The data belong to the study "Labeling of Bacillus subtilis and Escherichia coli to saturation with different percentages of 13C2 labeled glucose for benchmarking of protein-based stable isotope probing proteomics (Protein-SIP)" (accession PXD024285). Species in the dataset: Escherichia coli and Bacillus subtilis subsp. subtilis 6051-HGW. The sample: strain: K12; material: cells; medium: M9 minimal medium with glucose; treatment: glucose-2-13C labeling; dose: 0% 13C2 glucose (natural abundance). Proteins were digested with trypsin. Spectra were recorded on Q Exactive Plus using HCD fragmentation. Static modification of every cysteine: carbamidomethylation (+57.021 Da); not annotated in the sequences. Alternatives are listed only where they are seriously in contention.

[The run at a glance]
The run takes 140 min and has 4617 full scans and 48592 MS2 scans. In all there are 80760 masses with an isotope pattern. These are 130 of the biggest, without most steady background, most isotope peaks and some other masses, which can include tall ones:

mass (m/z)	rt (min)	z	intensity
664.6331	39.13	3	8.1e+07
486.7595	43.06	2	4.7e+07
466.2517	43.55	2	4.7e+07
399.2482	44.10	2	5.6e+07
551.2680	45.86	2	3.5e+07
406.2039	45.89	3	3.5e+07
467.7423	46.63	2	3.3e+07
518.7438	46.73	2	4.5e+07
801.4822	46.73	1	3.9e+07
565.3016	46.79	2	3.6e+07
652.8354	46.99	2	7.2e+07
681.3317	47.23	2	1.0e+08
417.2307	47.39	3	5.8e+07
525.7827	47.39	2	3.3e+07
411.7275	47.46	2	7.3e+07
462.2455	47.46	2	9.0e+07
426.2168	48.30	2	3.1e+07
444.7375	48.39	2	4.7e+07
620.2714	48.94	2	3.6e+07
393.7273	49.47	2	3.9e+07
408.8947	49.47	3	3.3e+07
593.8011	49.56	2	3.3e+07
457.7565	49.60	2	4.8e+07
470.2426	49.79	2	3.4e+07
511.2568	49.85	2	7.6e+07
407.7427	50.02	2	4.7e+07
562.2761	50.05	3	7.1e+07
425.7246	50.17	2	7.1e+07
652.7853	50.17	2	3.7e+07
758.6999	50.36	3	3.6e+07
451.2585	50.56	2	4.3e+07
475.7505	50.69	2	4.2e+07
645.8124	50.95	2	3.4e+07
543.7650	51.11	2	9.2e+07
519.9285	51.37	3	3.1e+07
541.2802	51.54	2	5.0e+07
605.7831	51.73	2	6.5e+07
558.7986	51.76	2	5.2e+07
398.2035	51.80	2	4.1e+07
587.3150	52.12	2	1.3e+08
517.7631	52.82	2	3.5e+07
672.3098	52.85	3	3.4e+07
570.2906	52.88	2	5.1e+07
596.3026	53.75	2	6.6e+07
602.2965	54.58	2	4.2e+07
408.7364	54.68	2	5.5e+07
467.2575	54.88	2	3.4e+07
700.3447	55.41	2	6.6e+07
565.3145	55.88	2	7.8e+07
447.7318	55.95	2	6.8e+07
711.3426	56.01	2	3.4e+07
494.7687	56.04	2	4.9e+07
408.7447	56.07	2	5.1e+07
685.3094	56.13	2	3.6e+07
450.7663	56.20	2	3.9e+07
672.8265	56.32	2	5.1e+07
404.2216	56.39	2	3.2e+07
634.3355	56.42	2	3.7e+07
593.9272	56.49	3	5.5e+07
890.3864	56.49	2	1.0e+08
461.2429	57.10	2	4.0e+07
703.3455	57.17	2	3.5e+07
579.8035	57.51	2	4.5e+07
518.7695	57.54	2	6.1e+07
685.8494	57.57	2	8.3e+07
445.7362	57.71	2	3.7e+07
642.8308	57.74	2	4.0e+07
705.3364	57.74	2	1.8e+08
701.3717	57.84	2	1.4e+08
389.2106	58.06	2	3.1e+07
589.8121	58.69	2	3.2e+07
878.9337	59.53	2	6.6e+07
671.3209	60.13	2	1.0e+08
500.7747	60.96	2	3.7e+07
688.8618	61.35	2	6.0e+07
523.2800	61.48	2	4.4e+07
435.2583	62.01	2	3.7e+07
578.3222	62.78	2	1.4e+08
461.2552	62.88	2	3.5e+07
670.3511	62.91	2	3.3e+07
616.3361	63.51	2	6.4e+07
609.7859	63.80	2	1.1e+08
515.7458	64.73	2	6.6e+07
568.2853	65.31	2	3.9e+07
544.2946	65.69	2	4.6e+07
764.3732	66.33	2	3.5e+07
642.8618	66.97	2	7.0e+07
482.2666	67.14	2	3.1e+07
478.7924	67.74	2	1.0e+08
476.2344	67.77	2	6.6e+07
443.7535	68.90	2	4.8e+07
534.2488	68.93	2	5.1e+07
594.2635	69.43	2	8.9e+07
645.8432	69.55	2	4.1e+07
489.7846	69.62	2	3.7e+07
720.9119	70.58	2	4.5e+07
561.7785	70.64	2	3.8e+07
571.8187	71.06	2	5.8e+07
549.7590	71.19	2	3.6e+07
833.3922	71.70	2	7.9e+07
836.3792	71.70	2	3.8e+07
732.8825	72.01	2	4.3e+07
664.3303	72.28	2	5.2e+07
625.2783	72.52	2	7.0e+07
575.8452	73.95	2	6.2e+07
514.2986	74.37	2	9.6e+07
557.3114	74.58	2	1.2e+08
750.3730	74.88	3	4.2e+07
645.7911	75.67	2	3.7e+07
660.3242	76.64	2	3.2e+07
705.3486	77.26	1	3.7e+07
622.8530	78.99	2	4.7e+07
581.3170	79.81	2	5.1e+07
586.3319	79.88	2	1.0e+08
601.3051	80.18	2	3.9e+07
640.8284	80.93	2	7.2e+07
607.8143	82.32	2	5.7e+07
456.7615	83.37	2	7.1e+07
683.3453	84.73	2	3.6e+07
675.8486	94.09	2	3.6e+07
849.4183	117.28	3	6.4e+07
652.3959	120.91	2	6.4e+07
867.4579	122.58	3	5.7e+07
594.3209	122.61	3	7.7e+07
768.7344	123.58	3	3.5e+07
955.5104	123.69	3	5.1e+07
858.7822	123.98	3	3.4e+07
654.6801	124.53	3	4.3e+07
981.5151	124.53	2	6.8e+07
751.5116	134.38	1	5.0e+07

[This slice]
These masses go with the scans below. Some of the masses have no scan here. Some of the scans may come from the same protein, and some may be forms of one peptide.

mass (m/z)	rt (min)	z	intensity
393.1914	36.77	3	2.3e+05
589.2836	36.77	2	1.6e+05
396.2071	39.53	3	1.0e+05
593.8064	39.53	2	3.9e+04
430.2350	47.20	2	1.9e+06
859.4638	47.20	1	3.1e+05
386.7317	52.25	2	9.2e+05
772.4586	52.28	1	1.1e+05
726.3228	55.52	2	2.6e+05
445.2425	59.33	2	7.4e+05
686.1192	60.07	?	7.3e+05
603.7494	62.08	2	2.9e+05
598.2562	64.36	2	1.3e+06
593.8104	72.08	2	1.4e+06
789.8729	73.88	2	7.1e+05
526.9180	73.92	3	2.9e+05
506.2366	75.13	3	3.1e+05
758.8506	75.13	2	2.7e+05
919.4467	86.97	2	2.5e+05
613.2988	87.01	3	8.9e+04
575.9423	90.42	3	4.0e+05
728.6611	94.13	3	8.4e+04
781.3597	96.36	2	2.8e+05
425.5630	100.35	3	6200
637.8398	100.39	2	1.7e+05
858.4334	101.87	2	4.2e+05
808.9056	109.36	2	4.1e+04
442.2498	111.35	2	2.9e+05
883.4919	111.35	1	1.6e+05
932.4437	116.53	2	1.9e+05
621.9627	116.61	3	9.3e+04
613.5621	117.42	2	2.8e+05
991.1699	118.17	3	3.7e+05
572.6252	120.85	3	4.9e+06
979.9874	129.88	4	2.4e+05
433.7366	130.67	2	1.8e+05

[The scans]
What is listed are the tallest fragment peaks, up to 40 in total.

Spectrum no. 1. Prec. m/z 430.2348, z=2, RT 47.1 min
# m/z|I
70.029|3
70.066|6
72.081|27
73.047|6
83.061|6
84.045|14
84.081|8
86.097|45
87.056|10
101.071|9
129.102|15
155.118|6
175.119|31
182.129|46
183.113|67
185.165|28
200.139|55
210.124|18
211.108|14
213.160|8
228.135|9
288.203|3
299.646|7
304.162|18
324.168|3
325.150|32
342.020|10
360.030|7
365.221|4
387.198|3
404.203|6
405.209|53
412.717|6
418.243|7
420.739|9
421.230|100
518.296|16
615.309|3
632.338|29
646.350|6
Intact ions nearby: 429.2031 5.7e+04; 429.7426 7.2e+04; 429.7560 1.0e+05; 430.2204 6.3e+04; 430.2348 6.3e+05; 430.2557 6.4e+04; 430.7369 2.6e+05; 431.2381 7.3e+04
Interpretation: QVNLTER
Reliability: very high, 99%
Other candidates: -
Source protein: Protein translocase subunit SecA (secA, Q8X996)
Matched peaks: 72.081 = imm. V, 84.045 = imm. E-H2O, 86.097 = imm. L/I, 87.056 = imm. N, 101.071 = a1, 175.119 = y1, 200.139 = a2, 210.124 = b2-H2O, 211.108 = b2-NH3, 228.135 = b2, 304.162 = y2, 324.168 = b3-H2O, 325.150 = b3-NH3, 387.198 = y3-H2O, 405.209 = y3, 421.230 = parent-H2O 2+, 518.296 = y4, 615.309 = y5-NH3, 632.338 = y5

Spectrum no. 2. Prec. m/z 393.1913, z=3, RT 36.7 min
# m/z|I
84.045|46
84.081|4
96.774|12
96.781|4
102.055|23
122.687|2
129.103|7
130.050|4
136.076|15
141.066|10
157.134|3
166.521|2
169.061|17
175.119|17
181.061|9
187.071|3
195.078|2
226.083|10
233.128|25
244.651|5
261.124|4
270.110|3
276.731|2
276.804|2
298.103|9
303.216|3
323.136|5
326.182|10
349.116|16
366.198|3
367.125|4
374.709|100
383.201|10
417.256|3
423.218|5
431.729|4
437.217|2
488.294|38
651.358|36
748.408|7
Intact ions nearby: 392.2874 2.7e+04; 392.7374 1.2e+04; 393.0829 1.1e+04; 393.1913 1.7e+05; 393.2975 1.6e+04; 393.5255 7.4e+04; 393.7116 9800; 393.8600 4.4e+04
Interpretation: EGENPYANKR
Reliability: very high, 99%
Other candidates: -
Source protein: GTPase Der (der, P0A6P6)
Matched peaks: 84.045 = imm. E-H2O, 84.081 = imm. K-NH3, 102.055 = a1, 136.076 = imm. Y, 169.061 = b2-H2O, 175.119 = y1, 187.071 = b2, 233.128 = internal-PY-CO, 244.651 = y4 2+, 261.124 = internal-PY, 298.103 = b3-H2O, 303.216 = y2, 326.182 = y5 2+, 366.198 = y6-NH3 2+, 374.709 = y6 2+, 417.256 = y3, 423.218 = y7-NH3 2+, 431.729 = y7 2+, 488.294 = y4, 651.358 = y5, 748.408 = y6

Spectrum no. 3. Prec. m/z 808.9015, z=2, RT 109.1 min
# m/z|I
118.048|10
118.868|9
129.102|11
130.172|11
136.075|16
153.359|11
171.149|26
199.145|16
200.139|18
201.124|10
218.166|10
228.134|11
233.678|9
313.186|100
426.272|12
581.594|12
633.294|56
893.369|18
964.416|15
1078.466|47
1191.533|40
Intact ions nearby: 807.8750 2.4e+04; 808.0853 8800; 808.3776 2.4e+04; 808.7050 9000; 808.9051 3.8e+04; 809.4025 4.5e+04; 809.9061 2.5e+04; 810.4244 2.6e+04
Interpretation: VVNIINAMEPEMEK
Reliability: very high, 99%
Other candidates: -
Source protein: Protein translocase subunit SecA (secA, Q8X996)
Matched peaks: 129.102 = y1-H2O, 171.149 = a2, 199.145 = b2, 200.139 = internal-NI-CO, 228.134 = internal-NI, 313.186 = b3, 426.272 = b4, 633.294 = y5, 893.369 = y7, 964.416 = y8, 1078.466 = y9, 1191.533 = y10

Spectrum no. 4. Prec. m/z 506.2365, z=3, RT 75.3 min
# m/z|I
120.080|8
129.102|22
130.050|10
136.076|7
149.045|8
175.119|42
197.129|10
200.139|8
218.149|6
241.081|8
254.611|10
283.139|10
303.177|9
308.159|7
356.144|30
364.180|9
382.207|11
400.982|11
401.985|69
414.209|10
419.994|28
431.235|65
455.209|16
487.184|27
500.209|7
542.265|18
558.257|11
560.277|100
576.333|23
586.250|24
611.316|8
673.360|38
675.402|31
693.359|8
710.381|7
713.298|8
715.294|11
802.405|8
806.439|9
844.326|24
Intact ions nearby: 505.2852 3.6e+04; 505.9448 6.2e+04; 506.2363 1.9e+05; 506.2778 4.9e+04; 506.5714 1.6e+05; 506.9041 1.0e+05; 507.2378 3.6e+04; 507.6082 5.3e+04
Interpretation: MPEEVEELEQQR
Reliability: very high, 99%
Other candidates: -
Source protein: Protein translocase subunit SecA (secA, Q8X996)
Matched peaks: 175.119 = y1, 303.177 = y2, 356.144 = internal-PEE, 414.209 = y3-NH3, 431.235 = y3, 455.209 = internal-PEEV, 487.184 = b4, 542.265 = y4-H2O, 558.257 = a5, 560.277 = y4, 586.250 = b5, 673.360 = y5, 713.298 = internal-PEEVEE, 715.294 = b6, 802.405 = y6
Probable co-eluting peptide: QVTPGQVMVASTVAK (3+), giving 218.149 = y2, 576.333 = y6, 611.316 = b6, 675.402 = y7, 710.381 = b7, 806.439 = y8

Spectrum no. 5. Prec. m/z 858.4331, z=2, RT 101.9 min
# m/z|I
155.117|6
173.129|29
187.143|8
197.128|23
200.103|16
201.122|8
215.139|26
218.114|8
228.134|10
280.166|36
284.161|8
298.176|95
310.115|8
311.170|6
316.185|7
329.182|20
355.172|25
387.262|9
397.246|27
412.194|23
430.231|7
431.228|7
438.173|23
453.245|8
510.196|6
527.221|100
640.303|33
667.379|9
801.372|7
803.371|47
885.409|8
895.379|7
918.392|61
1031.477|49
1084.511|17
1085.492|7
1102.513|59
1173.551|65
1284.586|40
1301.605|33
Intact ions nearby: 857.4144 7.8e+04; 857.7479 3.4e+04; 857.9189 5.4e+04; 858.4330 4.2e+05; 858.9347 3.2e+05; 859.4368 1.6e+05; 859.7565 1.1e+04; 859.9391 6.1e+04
Interpretation: TLQSLFTIEYM(ox)EPK
Reliability: low, 60%
Other candidates: TICFCGRKASM(ox)VLR picked at isotope +1, very low, 5%
Source protein: Inner spore coat protein H (cotH, Q45535, Bacillus subtilis), if the peptide is right
Matched peaks (top candidate): 187.143 = a2, 197.128 = b2-H2O, 215.139 = b2, 430.231 = b4, 1173.551 = y9

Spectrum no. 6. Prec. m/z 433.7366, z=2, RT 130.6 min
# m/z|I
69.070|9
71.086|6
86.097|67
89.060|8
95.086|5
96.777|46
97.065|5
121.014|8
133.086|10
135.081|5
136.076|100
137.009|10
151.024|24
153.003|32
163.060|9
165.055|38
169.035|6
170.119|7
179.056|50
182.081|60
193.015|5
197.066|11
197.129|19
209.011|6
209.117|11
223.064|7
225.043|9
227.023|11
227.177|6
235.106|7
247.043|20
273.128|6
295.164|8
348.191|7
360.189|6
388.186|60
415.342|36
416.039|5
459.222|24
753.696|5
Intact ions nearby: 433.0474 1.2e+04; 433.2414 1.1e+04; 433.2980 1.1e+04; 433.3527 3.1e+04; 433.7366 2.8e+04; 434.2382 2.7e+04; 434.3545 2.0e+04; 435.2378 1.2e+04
Interpretation: (pyro)-QLYALLY
Reliability: very high, 99%
Other candidates: -
Source protein: Chaperedoxin (cnoX, P77395)
Matched peaks: 86.097 = imm. L/I, 136.076 = imm. Y, 182.081 = y1, 197.129 = a2, 227.177 = internal-LL, 235.106 = internal-YA, 295.164 = y2, 348.191 = internal-LYA, 360.189 = a3, 388.186 = b3, 459.222 = b4

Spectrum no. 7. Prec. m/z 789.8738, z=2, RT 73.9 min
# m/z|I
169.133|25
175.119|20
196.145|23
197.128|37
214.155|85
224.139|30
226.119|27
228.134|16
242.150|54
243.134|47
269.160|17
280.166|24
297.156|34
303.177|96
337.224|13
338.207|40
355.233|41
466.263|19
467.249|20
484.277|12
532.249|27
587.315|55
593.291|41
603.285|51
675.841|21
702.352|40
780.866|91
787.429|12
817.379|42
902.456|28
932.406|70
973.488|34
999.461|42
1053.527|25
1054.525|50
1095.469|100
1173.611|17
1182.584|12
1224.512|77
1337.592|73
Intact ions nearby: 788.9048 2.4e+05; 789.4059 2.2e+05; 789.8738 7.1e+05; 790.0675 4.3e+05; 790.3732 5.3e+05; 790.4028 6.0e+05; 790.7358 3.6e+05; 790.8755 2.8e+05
Interpretation: QLLEYDDVANDQR
Reliability: very high, 99%
Other candidates: -
Source protein: Protein translocase subunit SecA (secA, Q8X996)
Matched peaks: 175.119 = y1, 214.155 = a2, 224.139 = b2-H2O, 242.150 = b2, 243.134 = internal-LE, 303.177 = y2, 337.224 = b3-H2O, 338.207 = b3-NH3, 355.233 = b3, 466.263 = b4-H2O, 467.249 = b4-NH3, 484.277 = b4, 532.249 = y4, 603.285 = y5, 702.352 = y6, 780.866 = parent-H2O 2+, 817.379 = y7, 932.406 = y8, 1095.469 = y9, 1224.512 = y10, 1337.592 = y11

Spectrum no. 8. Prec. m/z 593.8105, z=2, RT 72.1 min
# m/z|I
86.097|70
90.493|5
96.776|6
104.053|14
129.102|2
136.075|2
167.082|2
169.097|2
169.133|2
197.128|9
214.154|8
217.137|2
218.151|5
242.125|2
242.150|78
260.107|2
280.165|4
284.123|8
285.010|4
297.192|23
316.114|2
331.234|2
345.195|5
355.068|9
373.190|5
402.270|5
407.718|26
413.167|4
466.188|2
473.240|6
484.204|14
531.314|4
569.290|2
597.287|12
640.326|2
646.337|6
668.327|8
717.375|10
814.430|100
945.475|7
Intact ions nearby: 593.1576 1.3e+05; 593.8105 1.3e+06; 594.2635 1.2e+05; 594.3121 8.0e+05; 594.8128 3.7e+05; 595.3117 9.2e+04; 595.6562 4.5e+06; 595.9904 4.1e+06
Interpretation: AGLMPADEAIAK
Reliability: very high, 99%
Other candidates: -
Source protein: GTPase Der (der, P0A6P6)
Matched peaks: 86.097 = imm. L/I, 104.053 = imm. M, 129.102 = y1-H2O, 169.097 = internal-PA, 214.154 = a3, 218.151 = y2, 242.150 = b3, 284.123 = internal-PAD, 316.114 = internal-ADE, 331.234 = y3, 345.195 = a4, 373.190 = b4, 402.270 = y4, 407.718 = y8 2+, 413.167 = internal-PADE, 473.240 = y9 2+, 484.204 = internal-PADEA, 531.314 = y5, 597.287 = internal-PADEAI, 646.337 = y6, 717.375 = y7, 814.430 = y8, 945.475 = y9

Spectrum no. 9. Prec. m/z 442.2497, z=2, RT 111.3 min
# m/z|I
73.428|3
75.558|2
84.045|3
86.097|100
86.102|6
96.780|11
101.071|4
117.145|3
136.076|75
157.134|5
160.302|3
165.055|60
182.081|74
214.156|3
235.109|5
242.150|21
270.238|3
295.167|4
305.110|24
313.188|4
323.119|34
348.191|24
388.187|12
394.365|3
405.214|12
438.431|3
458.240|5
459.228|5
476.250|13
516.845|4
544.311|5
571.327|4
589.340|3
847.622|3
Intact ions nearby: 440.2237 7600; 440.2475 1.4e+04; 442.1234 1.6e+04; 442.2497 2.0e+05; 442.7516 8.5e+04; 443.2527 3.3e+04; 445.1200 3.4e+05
Against scan 6, this peptide measures about 17.03 Da heavier. The peaks in common include that scan's y1 and y2. Shifted by that mass: scan 6's b3 to 405.214, b4 to 476.250.
Interpretation: QLYALLY
Reliability: very high, 99%
Other candidates: -
Source protein: Chaperedoxin (cnoX, P77395)
Matched peaks: 84.045 = imm. Q-NH3, 86.097 = imm. L/I, 101.071 = a1, 136.076 = imm. Y, 182.081 = y1, 214.156 = a2, 235.109 = internal-YA, 242.150 = b2, 295.167 = y2, 348.191 = internal-LYA, 388.187 = b3-NH3, 405.214 = b3, 458.240 = b4-H2O, 459.228 = b4-NH3, 476.250 = b4, 571.327 = b5-H2O, 589.340 = b5

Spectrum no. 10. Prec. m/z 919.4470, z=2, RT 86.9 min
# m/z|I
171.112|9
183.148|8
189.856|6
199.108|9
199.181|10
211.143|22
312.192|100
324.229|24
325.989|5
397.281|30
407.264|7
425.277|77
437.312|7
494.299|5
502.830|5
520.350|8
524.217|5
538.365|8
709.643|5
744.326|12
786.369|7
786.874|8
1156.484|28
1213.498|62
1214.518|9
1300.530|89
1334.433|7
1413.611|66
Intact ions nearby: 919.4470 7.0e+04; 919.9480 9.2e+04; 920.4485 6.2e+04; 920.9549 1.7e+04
Interpretation: TPLIISGPAEDSSEMYK
Reliability: high, 90%
Other candidates: -
Source protein: Protein translocase subunit SecA (secA, Q8X996)
Matched peaks: 171.112 = a2, 183.148 = internal-PL-CO, 199.108 = b2, 211.143 = internal-PL, 312.192 = b3, 324.229 = internal-PLI, 397.281 = a4, 407.264 = b4-H2O, 425.277 = b4, 437.312 = internal-PLII, 520.350 = b5-H2O, 538.365 = b5, 744.326 = y6, 1156.484 = y10, 1213.498 = y11, 1300.530 = y12, 1413.611 = y13

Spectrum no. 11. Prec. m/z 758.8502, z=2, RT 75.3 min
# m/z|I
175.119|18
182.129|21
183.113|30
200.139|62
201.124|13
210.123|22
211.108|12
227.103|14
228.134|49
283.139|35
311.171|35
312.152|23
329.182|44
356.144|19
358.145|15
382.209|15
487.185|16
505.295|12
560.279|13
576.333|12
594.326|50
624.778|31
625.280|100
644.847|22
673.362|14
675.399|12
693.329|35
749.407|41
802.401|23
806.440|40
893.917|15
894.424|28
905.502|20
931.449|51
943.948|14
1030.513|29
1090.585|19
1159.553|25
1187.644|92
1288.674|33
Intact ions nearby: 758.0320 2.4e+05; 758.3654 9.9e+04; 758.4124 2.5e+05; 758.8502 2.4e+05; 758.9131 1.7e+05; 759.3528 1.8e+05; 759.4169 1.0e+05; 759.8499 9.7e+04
The same neutral mass as scan 4, in a different charge state and at about the same time. The peaks in common include that scan's b4, y1, y4, y5 and y6.
Interpretation: MPEEVEELEQQR
Reliability: very high, 99%
Other candidates: -
Source protein: Protein translocase subunit SecA (secA, Q8X996)
Matched peaks: 175.119 = y1, 356.144 = internal-PEE, 358.145 = b3, 487.185 = b4, 560.279 = y4, 673.362 = y5, 693.329 = y11 2+, 802.401 = y6, 931.449 = y7, 1030.513 = y8, 1159.553 = y9
Probable co-eluting peptide: QVTPGQVMVASTVAK (2+), giving 228.134 = b2, 329.182 = b3, 505.295 = y5, 576.333 = y6, 675.399 = y7, 806.440 = y8, 1090.585 = y11, 1187.644 = y12

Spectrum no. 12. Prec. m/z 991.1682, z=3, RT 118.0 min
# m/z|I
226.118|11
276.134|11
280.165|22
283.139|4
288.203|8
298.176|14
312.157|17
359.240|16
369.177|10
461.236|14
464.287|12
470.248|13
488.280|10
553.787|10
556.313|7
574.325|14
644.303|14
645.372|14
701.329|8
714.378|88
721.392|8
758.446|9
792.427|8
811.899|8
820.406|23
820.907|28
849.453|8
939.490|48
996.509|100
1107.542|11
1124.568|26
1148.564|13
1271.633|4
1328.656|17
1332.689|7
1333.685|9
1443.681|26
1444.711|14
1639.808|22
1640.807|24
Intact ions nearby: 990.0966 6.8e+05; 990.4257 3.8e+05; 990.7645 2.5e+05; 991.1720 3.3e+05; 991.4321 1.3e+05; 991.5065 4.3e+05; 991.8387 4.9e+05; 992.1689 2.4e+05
Interpretation: AIPTVYLFQNGQPVDGFQGPQPEEAIR
Reliability: very high, 99%
Other candidates: -
Source protein: Chaperedoxin (cnoX, P77395)
Matched peaks: 226.118 = internal-QP, 276.134 = internal-FQ, 280.165 = internal-PTV-H2O, 283.139 = internal-GQP, 288.203 = y2, 298.176 = internal-PTV, 312.157 = internal-PVD, 359.240 = y3, 369.177 = internal-PVDG, 461.236 = internal-PTVY, 464.287 = b5-H2O, 470.248 = y8 2+, 488.280 = y4, 553.787 = y10-H2O 2+, 574.325 = internal-PTVYL, 644.303 = internal-PVDGFQ, 714.378 = y6, 721.392 = internal-PTVYLF, 758.446 = b7, 811.899 = y15-NH3 2+, 820.406 = y15 2+, 820.907 = y15 2+ isotope, 939.490 = y8, 996.509 = y9, 1107.542 = y20 2+, 1124.568 = y10, 1271.633 = y11, 1328.656 = y12, 1332.689 = b12, 1333.685 = b12 isotope, 1443.681 = y13, 1639.808 = y15, 1640.807 = y15 isotope

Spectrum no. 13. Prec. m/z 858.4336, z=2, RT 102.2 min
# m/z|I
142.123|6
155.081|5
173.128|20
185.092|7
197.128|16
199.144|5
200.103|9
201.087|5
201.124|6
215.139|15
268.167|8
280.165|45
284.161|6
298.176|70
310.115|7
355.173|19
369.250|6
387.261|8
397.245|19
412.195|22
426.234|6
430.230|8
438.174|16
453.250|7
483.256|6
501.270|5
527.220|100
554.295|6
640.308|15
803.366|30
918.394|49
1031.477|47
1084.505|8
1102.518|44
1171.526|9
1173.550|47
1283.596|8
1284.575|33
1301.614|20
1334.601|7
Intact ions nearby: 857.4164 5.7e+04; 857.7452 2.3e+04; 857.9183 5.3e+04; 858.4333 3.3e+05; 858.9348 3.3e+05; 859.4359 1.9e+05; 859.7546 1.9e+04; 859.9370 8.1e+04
Interpretation: TLQSLFTIEYM(ox)EPK
Reliability: low, 60%
Other candidates: -
Source protein: Inner spore coat protein H (cotH, Q45535, Bacillus subtilis), if the peptide is right
Matched peaks: 197.128 = b2-H2O, 215.139 = b2, 430.230 = b4, 1173.550 = y9

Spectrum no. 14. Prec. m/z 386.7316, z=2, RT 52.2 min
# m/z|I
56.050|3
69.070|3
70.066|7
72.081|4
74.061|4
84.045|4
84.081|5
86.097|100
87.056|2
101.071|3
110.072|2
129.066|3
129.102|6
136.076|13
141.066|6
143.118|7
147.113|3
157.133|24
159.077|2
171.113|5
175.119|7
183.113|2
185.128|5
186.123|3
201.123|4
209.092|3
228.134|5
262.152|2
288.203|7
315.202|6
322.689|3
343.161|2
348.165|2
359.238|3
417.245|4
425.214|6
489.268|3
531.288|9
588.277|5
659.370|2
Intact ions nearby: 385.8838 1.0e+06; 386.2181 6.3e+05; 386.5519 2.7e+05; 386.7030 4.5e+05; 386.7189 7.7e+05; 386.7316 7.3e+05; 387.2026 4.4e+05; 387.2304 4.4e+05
Interpretation: IGLSSPAK
Reliability: high, 95%
Other candidates: -
Source protein: Thymidine kinase (tdk, P23331)
Matched peaks: 70.066 = imm. P, 84.081 = imm. K-NH3, 86.097 = imm. L/I, 129.102 = y1-H2O, 143.118 = a2, 147.113 = y1, 171.113 = b2, 201.123 = y2-NH3, 315.202 = y3, 343.161 = internal-SSPA, 489.268 = y5, 659.370 = y7

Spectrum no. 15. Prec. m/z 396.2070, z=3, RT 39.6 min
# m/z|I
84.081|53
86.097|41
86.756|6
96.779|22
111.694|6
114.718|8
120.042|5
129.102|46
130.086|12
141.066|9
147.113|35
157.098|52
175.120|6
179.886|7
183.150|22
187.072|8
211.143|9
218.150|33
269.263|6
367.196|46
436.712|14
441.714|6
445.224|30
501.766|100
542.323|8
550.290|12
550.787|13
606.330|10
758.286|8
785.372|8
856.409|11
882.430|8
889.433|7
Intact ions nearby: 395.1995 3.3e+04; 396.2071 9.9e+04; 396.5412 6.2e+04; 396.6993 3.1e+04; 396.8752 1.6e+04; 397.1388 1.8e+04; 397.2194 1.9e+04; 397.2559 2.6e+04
Interpretation: SPLQEREEAK
Reliability: very high, 99%
Other candidates: -
Source protein: DNA topoisomerase 4 subunit A (parC, P0AFI3)
Matched peaks: 84.081 = imm. K-NH3, 86.097 = imm. L/I, 129.102 = y1-H2O, 130.086 = y1-NH3, 147.113 = y1, 157.098 = a2, 183.150 = internal-PL-CO, 211.143 = internal-PL, 218.150 = y2, 367.196 = y9 3+, 436.712 = y7-NH3 2+, 445.224 = y7 2+, 501.766 = y8 2+, 550.290 = y9 2+, 550.787 = y9 2+ isotope, 889.433 = y7

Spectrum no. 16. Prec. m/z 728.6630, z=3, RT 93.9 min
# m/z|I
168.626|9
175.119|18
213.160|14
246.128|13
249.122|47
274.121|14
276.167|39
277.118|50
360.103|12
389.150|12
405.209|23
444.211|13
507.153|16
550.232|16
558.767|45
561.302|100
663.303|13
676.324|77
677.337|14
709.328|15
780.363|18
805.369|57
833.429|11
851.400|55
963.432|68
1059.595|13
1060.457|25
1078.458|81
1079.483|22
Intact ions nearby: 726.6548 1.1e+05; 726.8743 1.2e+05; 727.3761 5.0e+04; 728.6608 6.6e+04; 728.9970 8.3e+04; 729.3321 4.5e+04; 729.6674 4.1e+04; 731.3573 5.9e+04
Interpretation: EFICIDTGGIDGTEDGVETR
Reliability: very high, 99%
Other candidates: -
Source protein: GTPase Der (der, P0A6P6)
Matched peaks: 175.119 = y1, 246.128 = internal-IC-CO, 249.122 = a2, 274.121 = internal-IC, 276.167 = y2, 277.118 = b2, 389.150 = internal-CID, 405.209 = y3, 550.232 = b4, 561.302 = y5, 676.324 = y6, 805.369 = y7, 963.432 = y9, 1060.457 = y10-H2O, 1078.458 = y10

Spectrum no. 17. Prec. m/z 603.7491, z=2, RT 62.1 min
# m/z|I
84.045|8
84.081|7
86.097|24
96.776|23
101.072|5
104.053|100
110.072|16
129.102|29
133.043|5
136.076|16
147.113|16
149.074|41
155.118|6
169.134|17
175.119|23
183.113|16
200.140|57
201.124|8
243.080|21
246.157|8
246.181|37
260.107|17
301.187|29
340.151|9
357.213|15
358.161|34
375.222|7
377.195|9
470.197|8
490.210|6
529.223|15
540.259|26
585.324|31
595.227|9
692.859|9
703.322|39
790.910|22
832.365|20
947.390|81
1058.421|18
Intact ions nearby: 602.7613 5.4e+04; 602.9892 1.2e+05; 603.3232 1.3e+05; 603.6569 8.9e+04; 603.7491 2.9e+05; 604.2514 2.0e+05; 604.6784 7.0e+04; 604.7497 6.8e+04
Interpretation: MQDEYYMAR
Reliability: very high, 99%
Other candidates: -
Source protein: Riboflavin biosynthesis protein RibD (ribD, P25539)
Matched peaks: 84.045 = imm. E-H2O, 101.072 = imm. Q, 104.053 = imm. M, 136.076 = imm. Y, 175.119 = y1, 243.080 = b2-NH3, 246.157 = y2, 260.107 = b2, 377.195 = y3, 529.223 = y8-H2O 2+, 540.259 = y4, 703.322 = y5, 832.365 = y6, 947.390 = y7, 1058.421 = y8-NH3

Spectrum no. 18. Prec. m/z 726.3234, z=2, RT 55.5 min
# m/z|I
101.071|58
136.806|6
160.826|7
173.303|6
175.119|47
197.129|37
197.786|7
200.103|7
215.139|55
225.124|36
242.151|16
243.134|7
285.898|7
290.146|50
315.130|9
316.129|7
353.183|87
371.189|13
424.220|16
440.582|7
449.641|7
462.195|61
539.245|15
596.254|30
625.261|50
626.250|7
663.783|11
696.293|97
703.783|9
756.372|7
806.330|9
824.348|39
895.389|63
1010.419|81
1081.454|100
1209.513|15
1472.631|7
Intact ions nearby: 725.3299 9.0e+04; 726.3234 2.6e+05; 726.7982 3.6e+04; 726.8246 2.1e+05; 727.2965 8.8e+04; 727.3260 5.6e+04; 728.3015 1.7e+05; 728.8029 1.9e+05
Interpretation: ELQADAQAYGDDR
Reliability: very high, 99%
Other candidates: -
Source protein: DNA topoisomerase 4 subunit A (parC, P0AFI3)
Matched peaks: 101.071 = imm. Q, 175.119 = y1, 200.103 = internal-QA, 215.139 = a2, 225.124 = b2-H2O, 242.151 = internal-LQ, 243.134 = b2, 290.146 = y2, 315.130 = internal-QAD, 353.183 = b3-H2O, 371.189 = b3, 424.220 = b4-H2O, 462.195 = y4, 539.245 = b5-H2O, 596.254 = y11-H2O 2+, 625.261 = y5, 696.293 = y6, 824.348 = y7, 895.389 = y8, 1010.419 = y9, 1081.454 = y10, 1209.513 = y11

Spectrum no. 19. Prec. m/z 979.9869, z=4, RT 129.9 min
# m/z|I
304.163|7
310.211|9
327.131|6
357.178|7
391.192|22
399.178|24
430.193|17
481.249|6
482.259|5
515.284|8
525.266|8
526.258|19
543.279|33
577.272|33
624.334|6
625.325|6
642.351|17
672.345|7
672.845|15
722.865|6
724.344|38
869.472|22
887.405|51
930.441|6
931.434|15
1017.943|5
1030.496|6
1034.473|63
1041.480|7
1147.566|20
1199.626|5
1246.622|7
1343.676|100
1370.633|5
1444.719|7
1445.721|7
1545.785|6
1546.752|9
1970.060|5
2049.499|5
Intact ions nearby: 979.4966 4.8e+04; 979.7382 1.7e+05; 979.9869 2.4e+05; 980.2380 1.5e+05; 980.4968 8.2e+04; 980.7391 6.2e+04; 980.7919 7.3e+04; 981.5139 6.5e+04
Interpretation: SVENIVNINESNLQQVLEQSMTTPVLFYFWSER picked at isotope +2
Reliability: moderate, 70%
Other candidates: SVENIVNINESN(deam)LQQVLEQSMTTPVLFYFWSER picked at isotope +1, very low, 5%; SVENIVNIN(deam)ESNLQQVLEQSMTTPVLFYFWSER picked at isotope +1, very low, 5%
Source protein: Chaperedoxin (cnoX, P77395)
Matched peaks (top candidate): 304.163 = y2, 310.211 = internal-PVL, 357.178 = internal-ENI, 391.192 = y3, 430.193 = b4, 515.284 = a5, 525.266 = b5-H2O, 526.258 = b5-NH3, 543.279 = b5, 577.272 = y4, 624.334 = b6-H2O, 625.325 = b6-NH3, 642.351 = b6, 672.345 = y10 2+, 672.845 = y10 2+ isotope, 722.865 = y11 2+, 724.344 = y5, 869.472 = b8, 887.405 = y6, 1034.473 = y7, 1147.566 = y8, 1246.622 = y9, 1343.676 = y10, 1444.719 = y11, 1445.721 = y11 isotope, 1545.785 = y12

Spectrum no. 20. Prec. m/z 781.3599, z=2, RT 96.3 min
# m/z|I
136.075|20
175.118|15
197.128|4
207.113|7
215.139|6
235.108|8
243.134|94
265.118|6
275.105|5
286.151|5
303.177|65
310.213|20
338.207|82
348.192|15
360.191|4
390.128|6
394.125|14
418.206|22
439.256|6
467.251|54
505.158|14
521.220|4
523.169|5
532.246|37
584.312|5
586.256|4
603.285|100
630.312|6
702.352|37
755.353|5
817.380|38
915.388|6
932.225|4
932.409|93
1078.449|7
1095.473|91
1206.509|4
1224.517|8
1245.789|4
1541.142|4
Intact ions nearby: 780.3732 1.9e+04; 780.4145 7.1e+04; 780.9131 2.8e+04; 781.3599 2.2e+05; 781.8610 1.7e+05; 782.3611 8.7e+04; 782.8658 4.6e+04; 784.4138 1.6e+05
Against scan 7, the neutral mass is about 17.03 Da lighter. Recurring here: that scan's y2, y4, y5, y6, y7, y8, y9 and y10. Shifted by that mass: scan 7's b3 to 338.207, b4 to 467.251.
Interpretation: (pyro)-QLLEYDDVANDQR
Reliability: very high, 99%
Other candidates: -
Source protein: Protein translocase subunit SecA (secA, Q8X996)
Matched peaks: 136.075 = imm. Y, 175.118 = y1, 197.128 = a2, 207.113 = b2-H2O, 215.139 = internal-LE-CO, 243.134 = internal-LE, 286.151 = y2-NH3, 303.177 = y2, 310.213 = a3, 338.207 = b3, 394.125 = internal-YDD, 418.206 = y3, 439.256 = a4, 467.251 = b4, 521.220 = internal-LEYD, 523.169 = internal-EYDD, 532.246 = y4, 586.256 = y5-NH3, 603.285 = y5, 630.312 = b5, 702.352 = y6, 817.380 = y7, 915.388 = y8-NH3, 932.409 = y8, 1078.449 = y9-NH3, 1095.473 = y9, 1206.509 = y10-H2O, 1224.517 = y10

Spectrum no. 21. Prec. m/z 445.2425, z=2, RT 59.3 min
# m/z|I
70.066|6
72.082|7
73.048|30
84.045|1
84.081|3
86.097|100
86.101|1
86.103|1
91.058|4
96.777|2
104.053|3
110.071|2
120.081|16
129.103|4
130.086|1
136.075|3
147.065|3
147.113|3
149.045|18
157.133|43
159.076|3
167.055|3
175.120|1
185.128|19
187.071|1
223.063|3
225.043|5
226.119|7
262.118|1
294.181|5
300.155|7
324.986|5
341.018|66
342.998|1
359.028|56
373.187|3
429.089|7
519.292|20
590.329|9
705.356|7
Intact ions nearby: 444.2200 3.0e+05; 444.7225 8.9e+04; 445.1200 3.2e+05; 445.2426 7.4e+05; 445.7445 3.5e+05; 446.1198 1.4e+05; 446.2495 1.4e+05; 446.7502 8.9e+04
Interpretation: LADAPQFK
Reliability: very high, 99%
Other candidates: -
Source protein: Riboflavin biosynthesis protein RibD (ribD, P25539)
Matched peaks: 70.066 = imm. P, 84.045 = imm. Q-NH3, 84.081 = imm. K-NH3, 86.097 = imm. L/I, 120.081 = imm. F, 129.103 = y1-H2O, 130.086 = y1-NH3, 147.113 = y1, 157.133 = a2, 159.076 = internal-AD-CO, 185.128 = b2, 187.071 = internal-AD, 226.119 = internal-PQ, 294.181 = y2, 300.155 = b3, 373.187 = internal-PQF, 519.292 = y4, 590.329 = y5, 705.356 = y6

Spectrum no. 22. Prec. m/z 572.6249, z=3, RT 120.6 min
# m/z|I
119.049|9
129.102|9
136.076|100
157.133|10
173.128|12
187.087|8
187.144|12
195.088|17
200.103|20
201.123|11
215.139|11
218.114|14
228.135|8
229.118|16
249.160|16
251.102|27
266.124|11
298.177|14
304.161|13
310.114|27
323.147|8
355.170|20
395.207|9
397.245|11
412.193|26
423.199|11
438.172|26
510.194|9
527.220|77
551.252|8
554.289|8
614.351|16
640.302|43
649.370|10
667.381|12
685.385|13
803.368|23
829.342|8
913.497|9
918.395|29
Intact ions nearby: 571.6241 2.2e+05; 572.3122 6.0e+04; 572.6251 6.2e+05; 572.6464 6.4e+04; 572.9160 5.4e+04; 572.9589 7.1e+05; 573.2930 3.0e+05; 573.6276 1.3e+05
Interpretation: TLQSLFTIEYM(ox)EPK
Reliability: low, 60%
Other candidates: -
Source protein: Inner spore coat protein H (cotH, Q45535, Bacillus subtilis), if the peptide is right
Matched peaks: 129.102 = y1-H2O, 136.076 = imm. Y, 187.144 = a2, 215.139 = b2

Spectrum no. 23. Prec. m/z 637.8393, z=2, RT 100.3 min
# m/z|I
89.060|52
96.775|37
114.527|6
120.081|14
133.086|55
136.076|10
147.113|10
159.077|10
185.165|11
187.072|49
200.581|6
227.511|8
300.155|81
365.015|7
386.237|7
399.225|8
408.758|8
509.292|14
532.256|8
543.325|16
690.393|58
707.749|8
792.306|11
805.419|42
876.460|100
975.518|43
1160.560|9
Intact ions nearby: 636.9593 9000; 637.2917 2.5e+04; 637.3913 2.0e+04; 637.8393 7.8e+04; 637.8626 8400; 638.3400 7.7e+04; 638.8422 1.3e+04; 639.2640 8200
Interpretation: DALVADFPGLTR
Reliability: very high, 99%
Other candidates: -
Source protein: GTPase Der (der, P0A6P6)
Matched peaks: 120.081 = imm. F, 159.077 = a2, 187.072 = b2, 300.155 = b3, 399.225 = b4, 543.325 = y5, 690.393 = y6, 805.419 = y7, 876.460 = y8, 975.518 = y9

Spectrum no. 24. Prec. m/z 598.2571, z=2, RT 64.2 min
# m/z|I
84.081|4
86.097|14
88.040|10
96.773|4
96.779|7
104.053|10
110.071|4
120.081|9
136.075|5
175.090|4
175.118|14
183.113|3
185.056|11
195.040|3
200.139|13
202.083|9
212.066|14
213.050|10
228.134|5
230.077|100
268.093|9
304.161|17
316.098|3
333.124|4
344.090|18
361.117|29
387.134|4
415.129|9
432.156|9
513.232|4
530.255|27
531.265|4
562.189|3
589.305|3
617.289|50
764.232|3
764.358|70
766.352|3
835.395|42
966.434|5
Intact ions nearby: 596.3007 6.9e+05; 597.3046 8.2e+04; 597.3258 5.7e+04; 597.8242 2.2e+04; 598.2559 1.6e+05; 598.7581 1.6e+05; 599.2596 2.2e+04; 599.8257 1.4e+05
Interpretation: DNMAFSPEER
Reliability: very high, 99%
Other candidates: -
Source protein: Protein translocase subunit SecA (secA, Q8X996)
Matched peaks: 88.040 = a1, 104.053 = imm. M, 120.081 = imm. F, 175.118 = y1, 202.083 = a2, 212.066 = b2-H2O, 213.050 = b2-NH3, 230.077 = b2, 304.161 = y2, 333.124 = a3, 344.090 = b3-NH3, 361.117 = b3, 415.129 = b4-NH3, 432.156 = b4, 513.232 = y4-NH3, 530.255 = y4, 617.289 = y5, 764.358 = y6, 835.395 = y7, 966.434 = y8

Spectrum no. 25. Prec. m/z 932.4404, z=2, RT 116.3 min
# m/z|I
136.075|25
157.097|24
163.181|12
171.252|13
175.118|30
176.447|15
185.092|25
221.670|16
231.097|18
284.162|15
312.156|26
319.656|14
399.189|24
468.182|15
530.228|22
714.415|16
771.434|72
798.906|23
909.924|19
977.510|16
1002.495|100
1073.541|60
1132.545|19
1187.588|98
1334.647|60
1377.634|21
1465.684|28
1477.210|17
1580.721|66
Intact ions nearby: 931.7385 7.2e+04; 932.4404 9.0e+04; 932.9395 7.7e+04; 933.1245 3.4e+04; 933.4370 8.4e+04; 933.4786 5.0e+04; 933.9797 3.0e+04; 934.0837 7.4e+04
Interpretation: SPVDMFNAACGPESLIR
Reliability: very high, 99%
Other candidates: -
Source protein: Inner membrane protein YagU (yagU, P0AAA2)
Matched peaks: 157.097 = a2, 175.118 = y1, 185.092 = b2, 284.162 = b3, 312.156 = internal-PVD, 399.189 = b4, 530.228 = b5, 714.415 = y6, 771.434 = y7, 1002.495 = y9, 1073.541 = y10, 1187.588 = y11, 1334.647 = y12, 1465.684 = y13, 1580.721 = y14

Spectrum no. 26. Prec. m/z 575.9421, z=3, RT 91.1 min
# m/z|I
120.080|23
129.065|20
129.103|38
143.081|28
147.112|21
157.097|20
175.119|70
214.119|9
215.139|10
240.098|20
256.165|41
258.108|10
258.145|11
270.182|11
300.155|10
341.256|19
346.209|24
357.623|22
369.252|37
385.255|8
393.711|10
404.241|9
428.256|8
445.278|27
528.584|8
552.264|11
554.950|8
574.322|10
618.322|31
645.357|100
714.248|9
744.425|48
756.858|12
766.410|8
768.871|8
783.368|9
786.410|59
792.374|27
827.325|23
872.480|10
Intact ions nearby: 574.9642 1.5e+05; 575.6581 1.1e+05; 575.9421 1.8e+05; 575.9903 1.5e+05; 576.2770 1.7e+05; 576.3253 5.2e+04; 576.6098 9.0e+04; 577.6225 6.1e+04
Interpretation: none found
Several fragments fit a peptide of similar m/z: VGVIVGAEQQVAEVAQK (3+), giving 147.112 = y1, 157.097 = b2, 256.165 = b3, 346.209 = y3, 369.252 = b4, 445.278 = y4, 574.322 = y5, 645.357 = y6, 744.425 = y7, 872.480 = y8

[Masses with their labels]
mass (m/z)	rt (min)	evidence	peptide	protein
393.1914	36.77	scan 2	EGENPYANKR	der
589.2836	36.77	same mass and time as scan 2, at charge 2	EGENPYANKR	der
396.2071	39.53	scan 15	SPLQEREEAK	parC
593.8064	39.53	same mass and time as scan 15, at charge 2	SPLQEREEAK	parC
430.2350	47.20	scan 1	QVNLTER	secA
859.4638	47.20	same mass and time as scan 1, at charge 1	QVNLTER	secA
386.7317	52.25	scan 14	IGLSSPAK	tdk
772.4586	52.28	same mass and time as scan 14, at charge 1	IGLSSPAK	tdk
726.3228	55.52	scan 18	ELQADAQAYGDDR	parC
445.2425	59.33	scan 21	LADAPQFK	ribD
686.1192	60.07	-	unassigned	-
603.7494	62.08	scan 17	MQDEYYMAR	ribD
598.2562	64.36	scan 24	DNMAFSPEER	secA
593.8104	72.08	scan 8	AGLMPADEAIAK	der
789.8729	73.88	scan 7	QLLEYDDVANDQR	secA
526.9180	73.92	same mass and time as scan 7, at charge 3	QLLEYDDVANDQR	secA
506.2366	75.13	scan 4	MPEEVEELEQQR	secA
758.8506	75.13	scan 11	MPEEVEELEQQR	secA
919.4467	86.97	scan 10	TPLIISGPAEDSSEMYK	secA
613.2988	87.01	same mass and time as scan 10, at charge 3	TPLIISGPAEDSSEMYK	secA
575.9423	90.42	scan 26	unassigned	-
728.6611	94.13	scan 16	EFICIDTGGIDGTEDGVETR	der
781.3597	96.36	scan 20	(pyro)-QLLEYDDVANDQR	secA
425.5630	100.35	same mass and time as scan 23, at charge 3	DALVADFPGLTR	der
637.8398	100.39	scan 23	DALVADFPGLTR	der
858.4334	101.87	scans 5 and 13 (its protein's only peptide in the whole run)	TLQSLFTIEYM(ox)EPK (uncertain)	cotH, if the peptide is right (rests on one peptide)
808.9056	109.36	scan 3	VVNIINAMEPEMEK	secA
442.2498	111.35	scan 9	QLYALLY	cnoX
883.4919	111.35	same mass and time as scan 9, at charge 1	QLYALLY	cnoX
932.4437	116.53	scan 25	SPVDMFNAACGPESLIR	yagU
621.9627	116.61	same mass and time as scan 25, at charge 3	SPVDMFNAACGPESLIR	yagU
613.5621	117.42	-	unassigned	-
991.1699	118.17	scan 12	AIPTVYLFQNGQPVDGFQGPQPEEAIR	cnoX
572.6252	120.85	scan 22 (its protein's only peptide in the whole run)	TLQSLFTIEYM(ox)EPK (uncertain)	cotH, if the peptide is right (rests on one peptide)
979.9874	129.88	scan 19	SVENIVNINESNLQQVLEQSMTTPVLFYFWSER picked at isotope +2 (uncertain)	cnoX
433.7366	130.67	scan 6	(pyro)-QLYALLY	cnoX

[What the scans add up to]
- Scans 1, 3, 4, 7, 10, 11, 20 and 24: 6 peptides of Protein translocase subunit SecA (secA, Q8X996). These scans cover residues 24-37, 189-198, 221-237, 271-277, 644-656 and 833-844 of its 901 residues.
- Scans 2, 8, 16 and 23: 4 peptides of GTPase Der (der, P0A6P6). These scans cover residues 27-38, 51-70, 93-104 and 459-468 of its 490 residues.
- Scans 6, 9, 12 and 19: 3 peptides of Chaperedoxin (cnoX, P77395). These scans cover residues 2-34, 77-103 and 278-284 of its 284 residues.
- Scans 15 and 18: 2 peptides of DNA topoisomerase 4 subunit A (parC, P0AFI3). These scans cover residues 464-476 and 478-487 of its 752 residues.
- Scans 17 and 21: 2 peptides of Riboflavin biosynthesis protein RibD (ribD, P25539). These scans cover residues 1-9 and 342-349 of its 367 residues.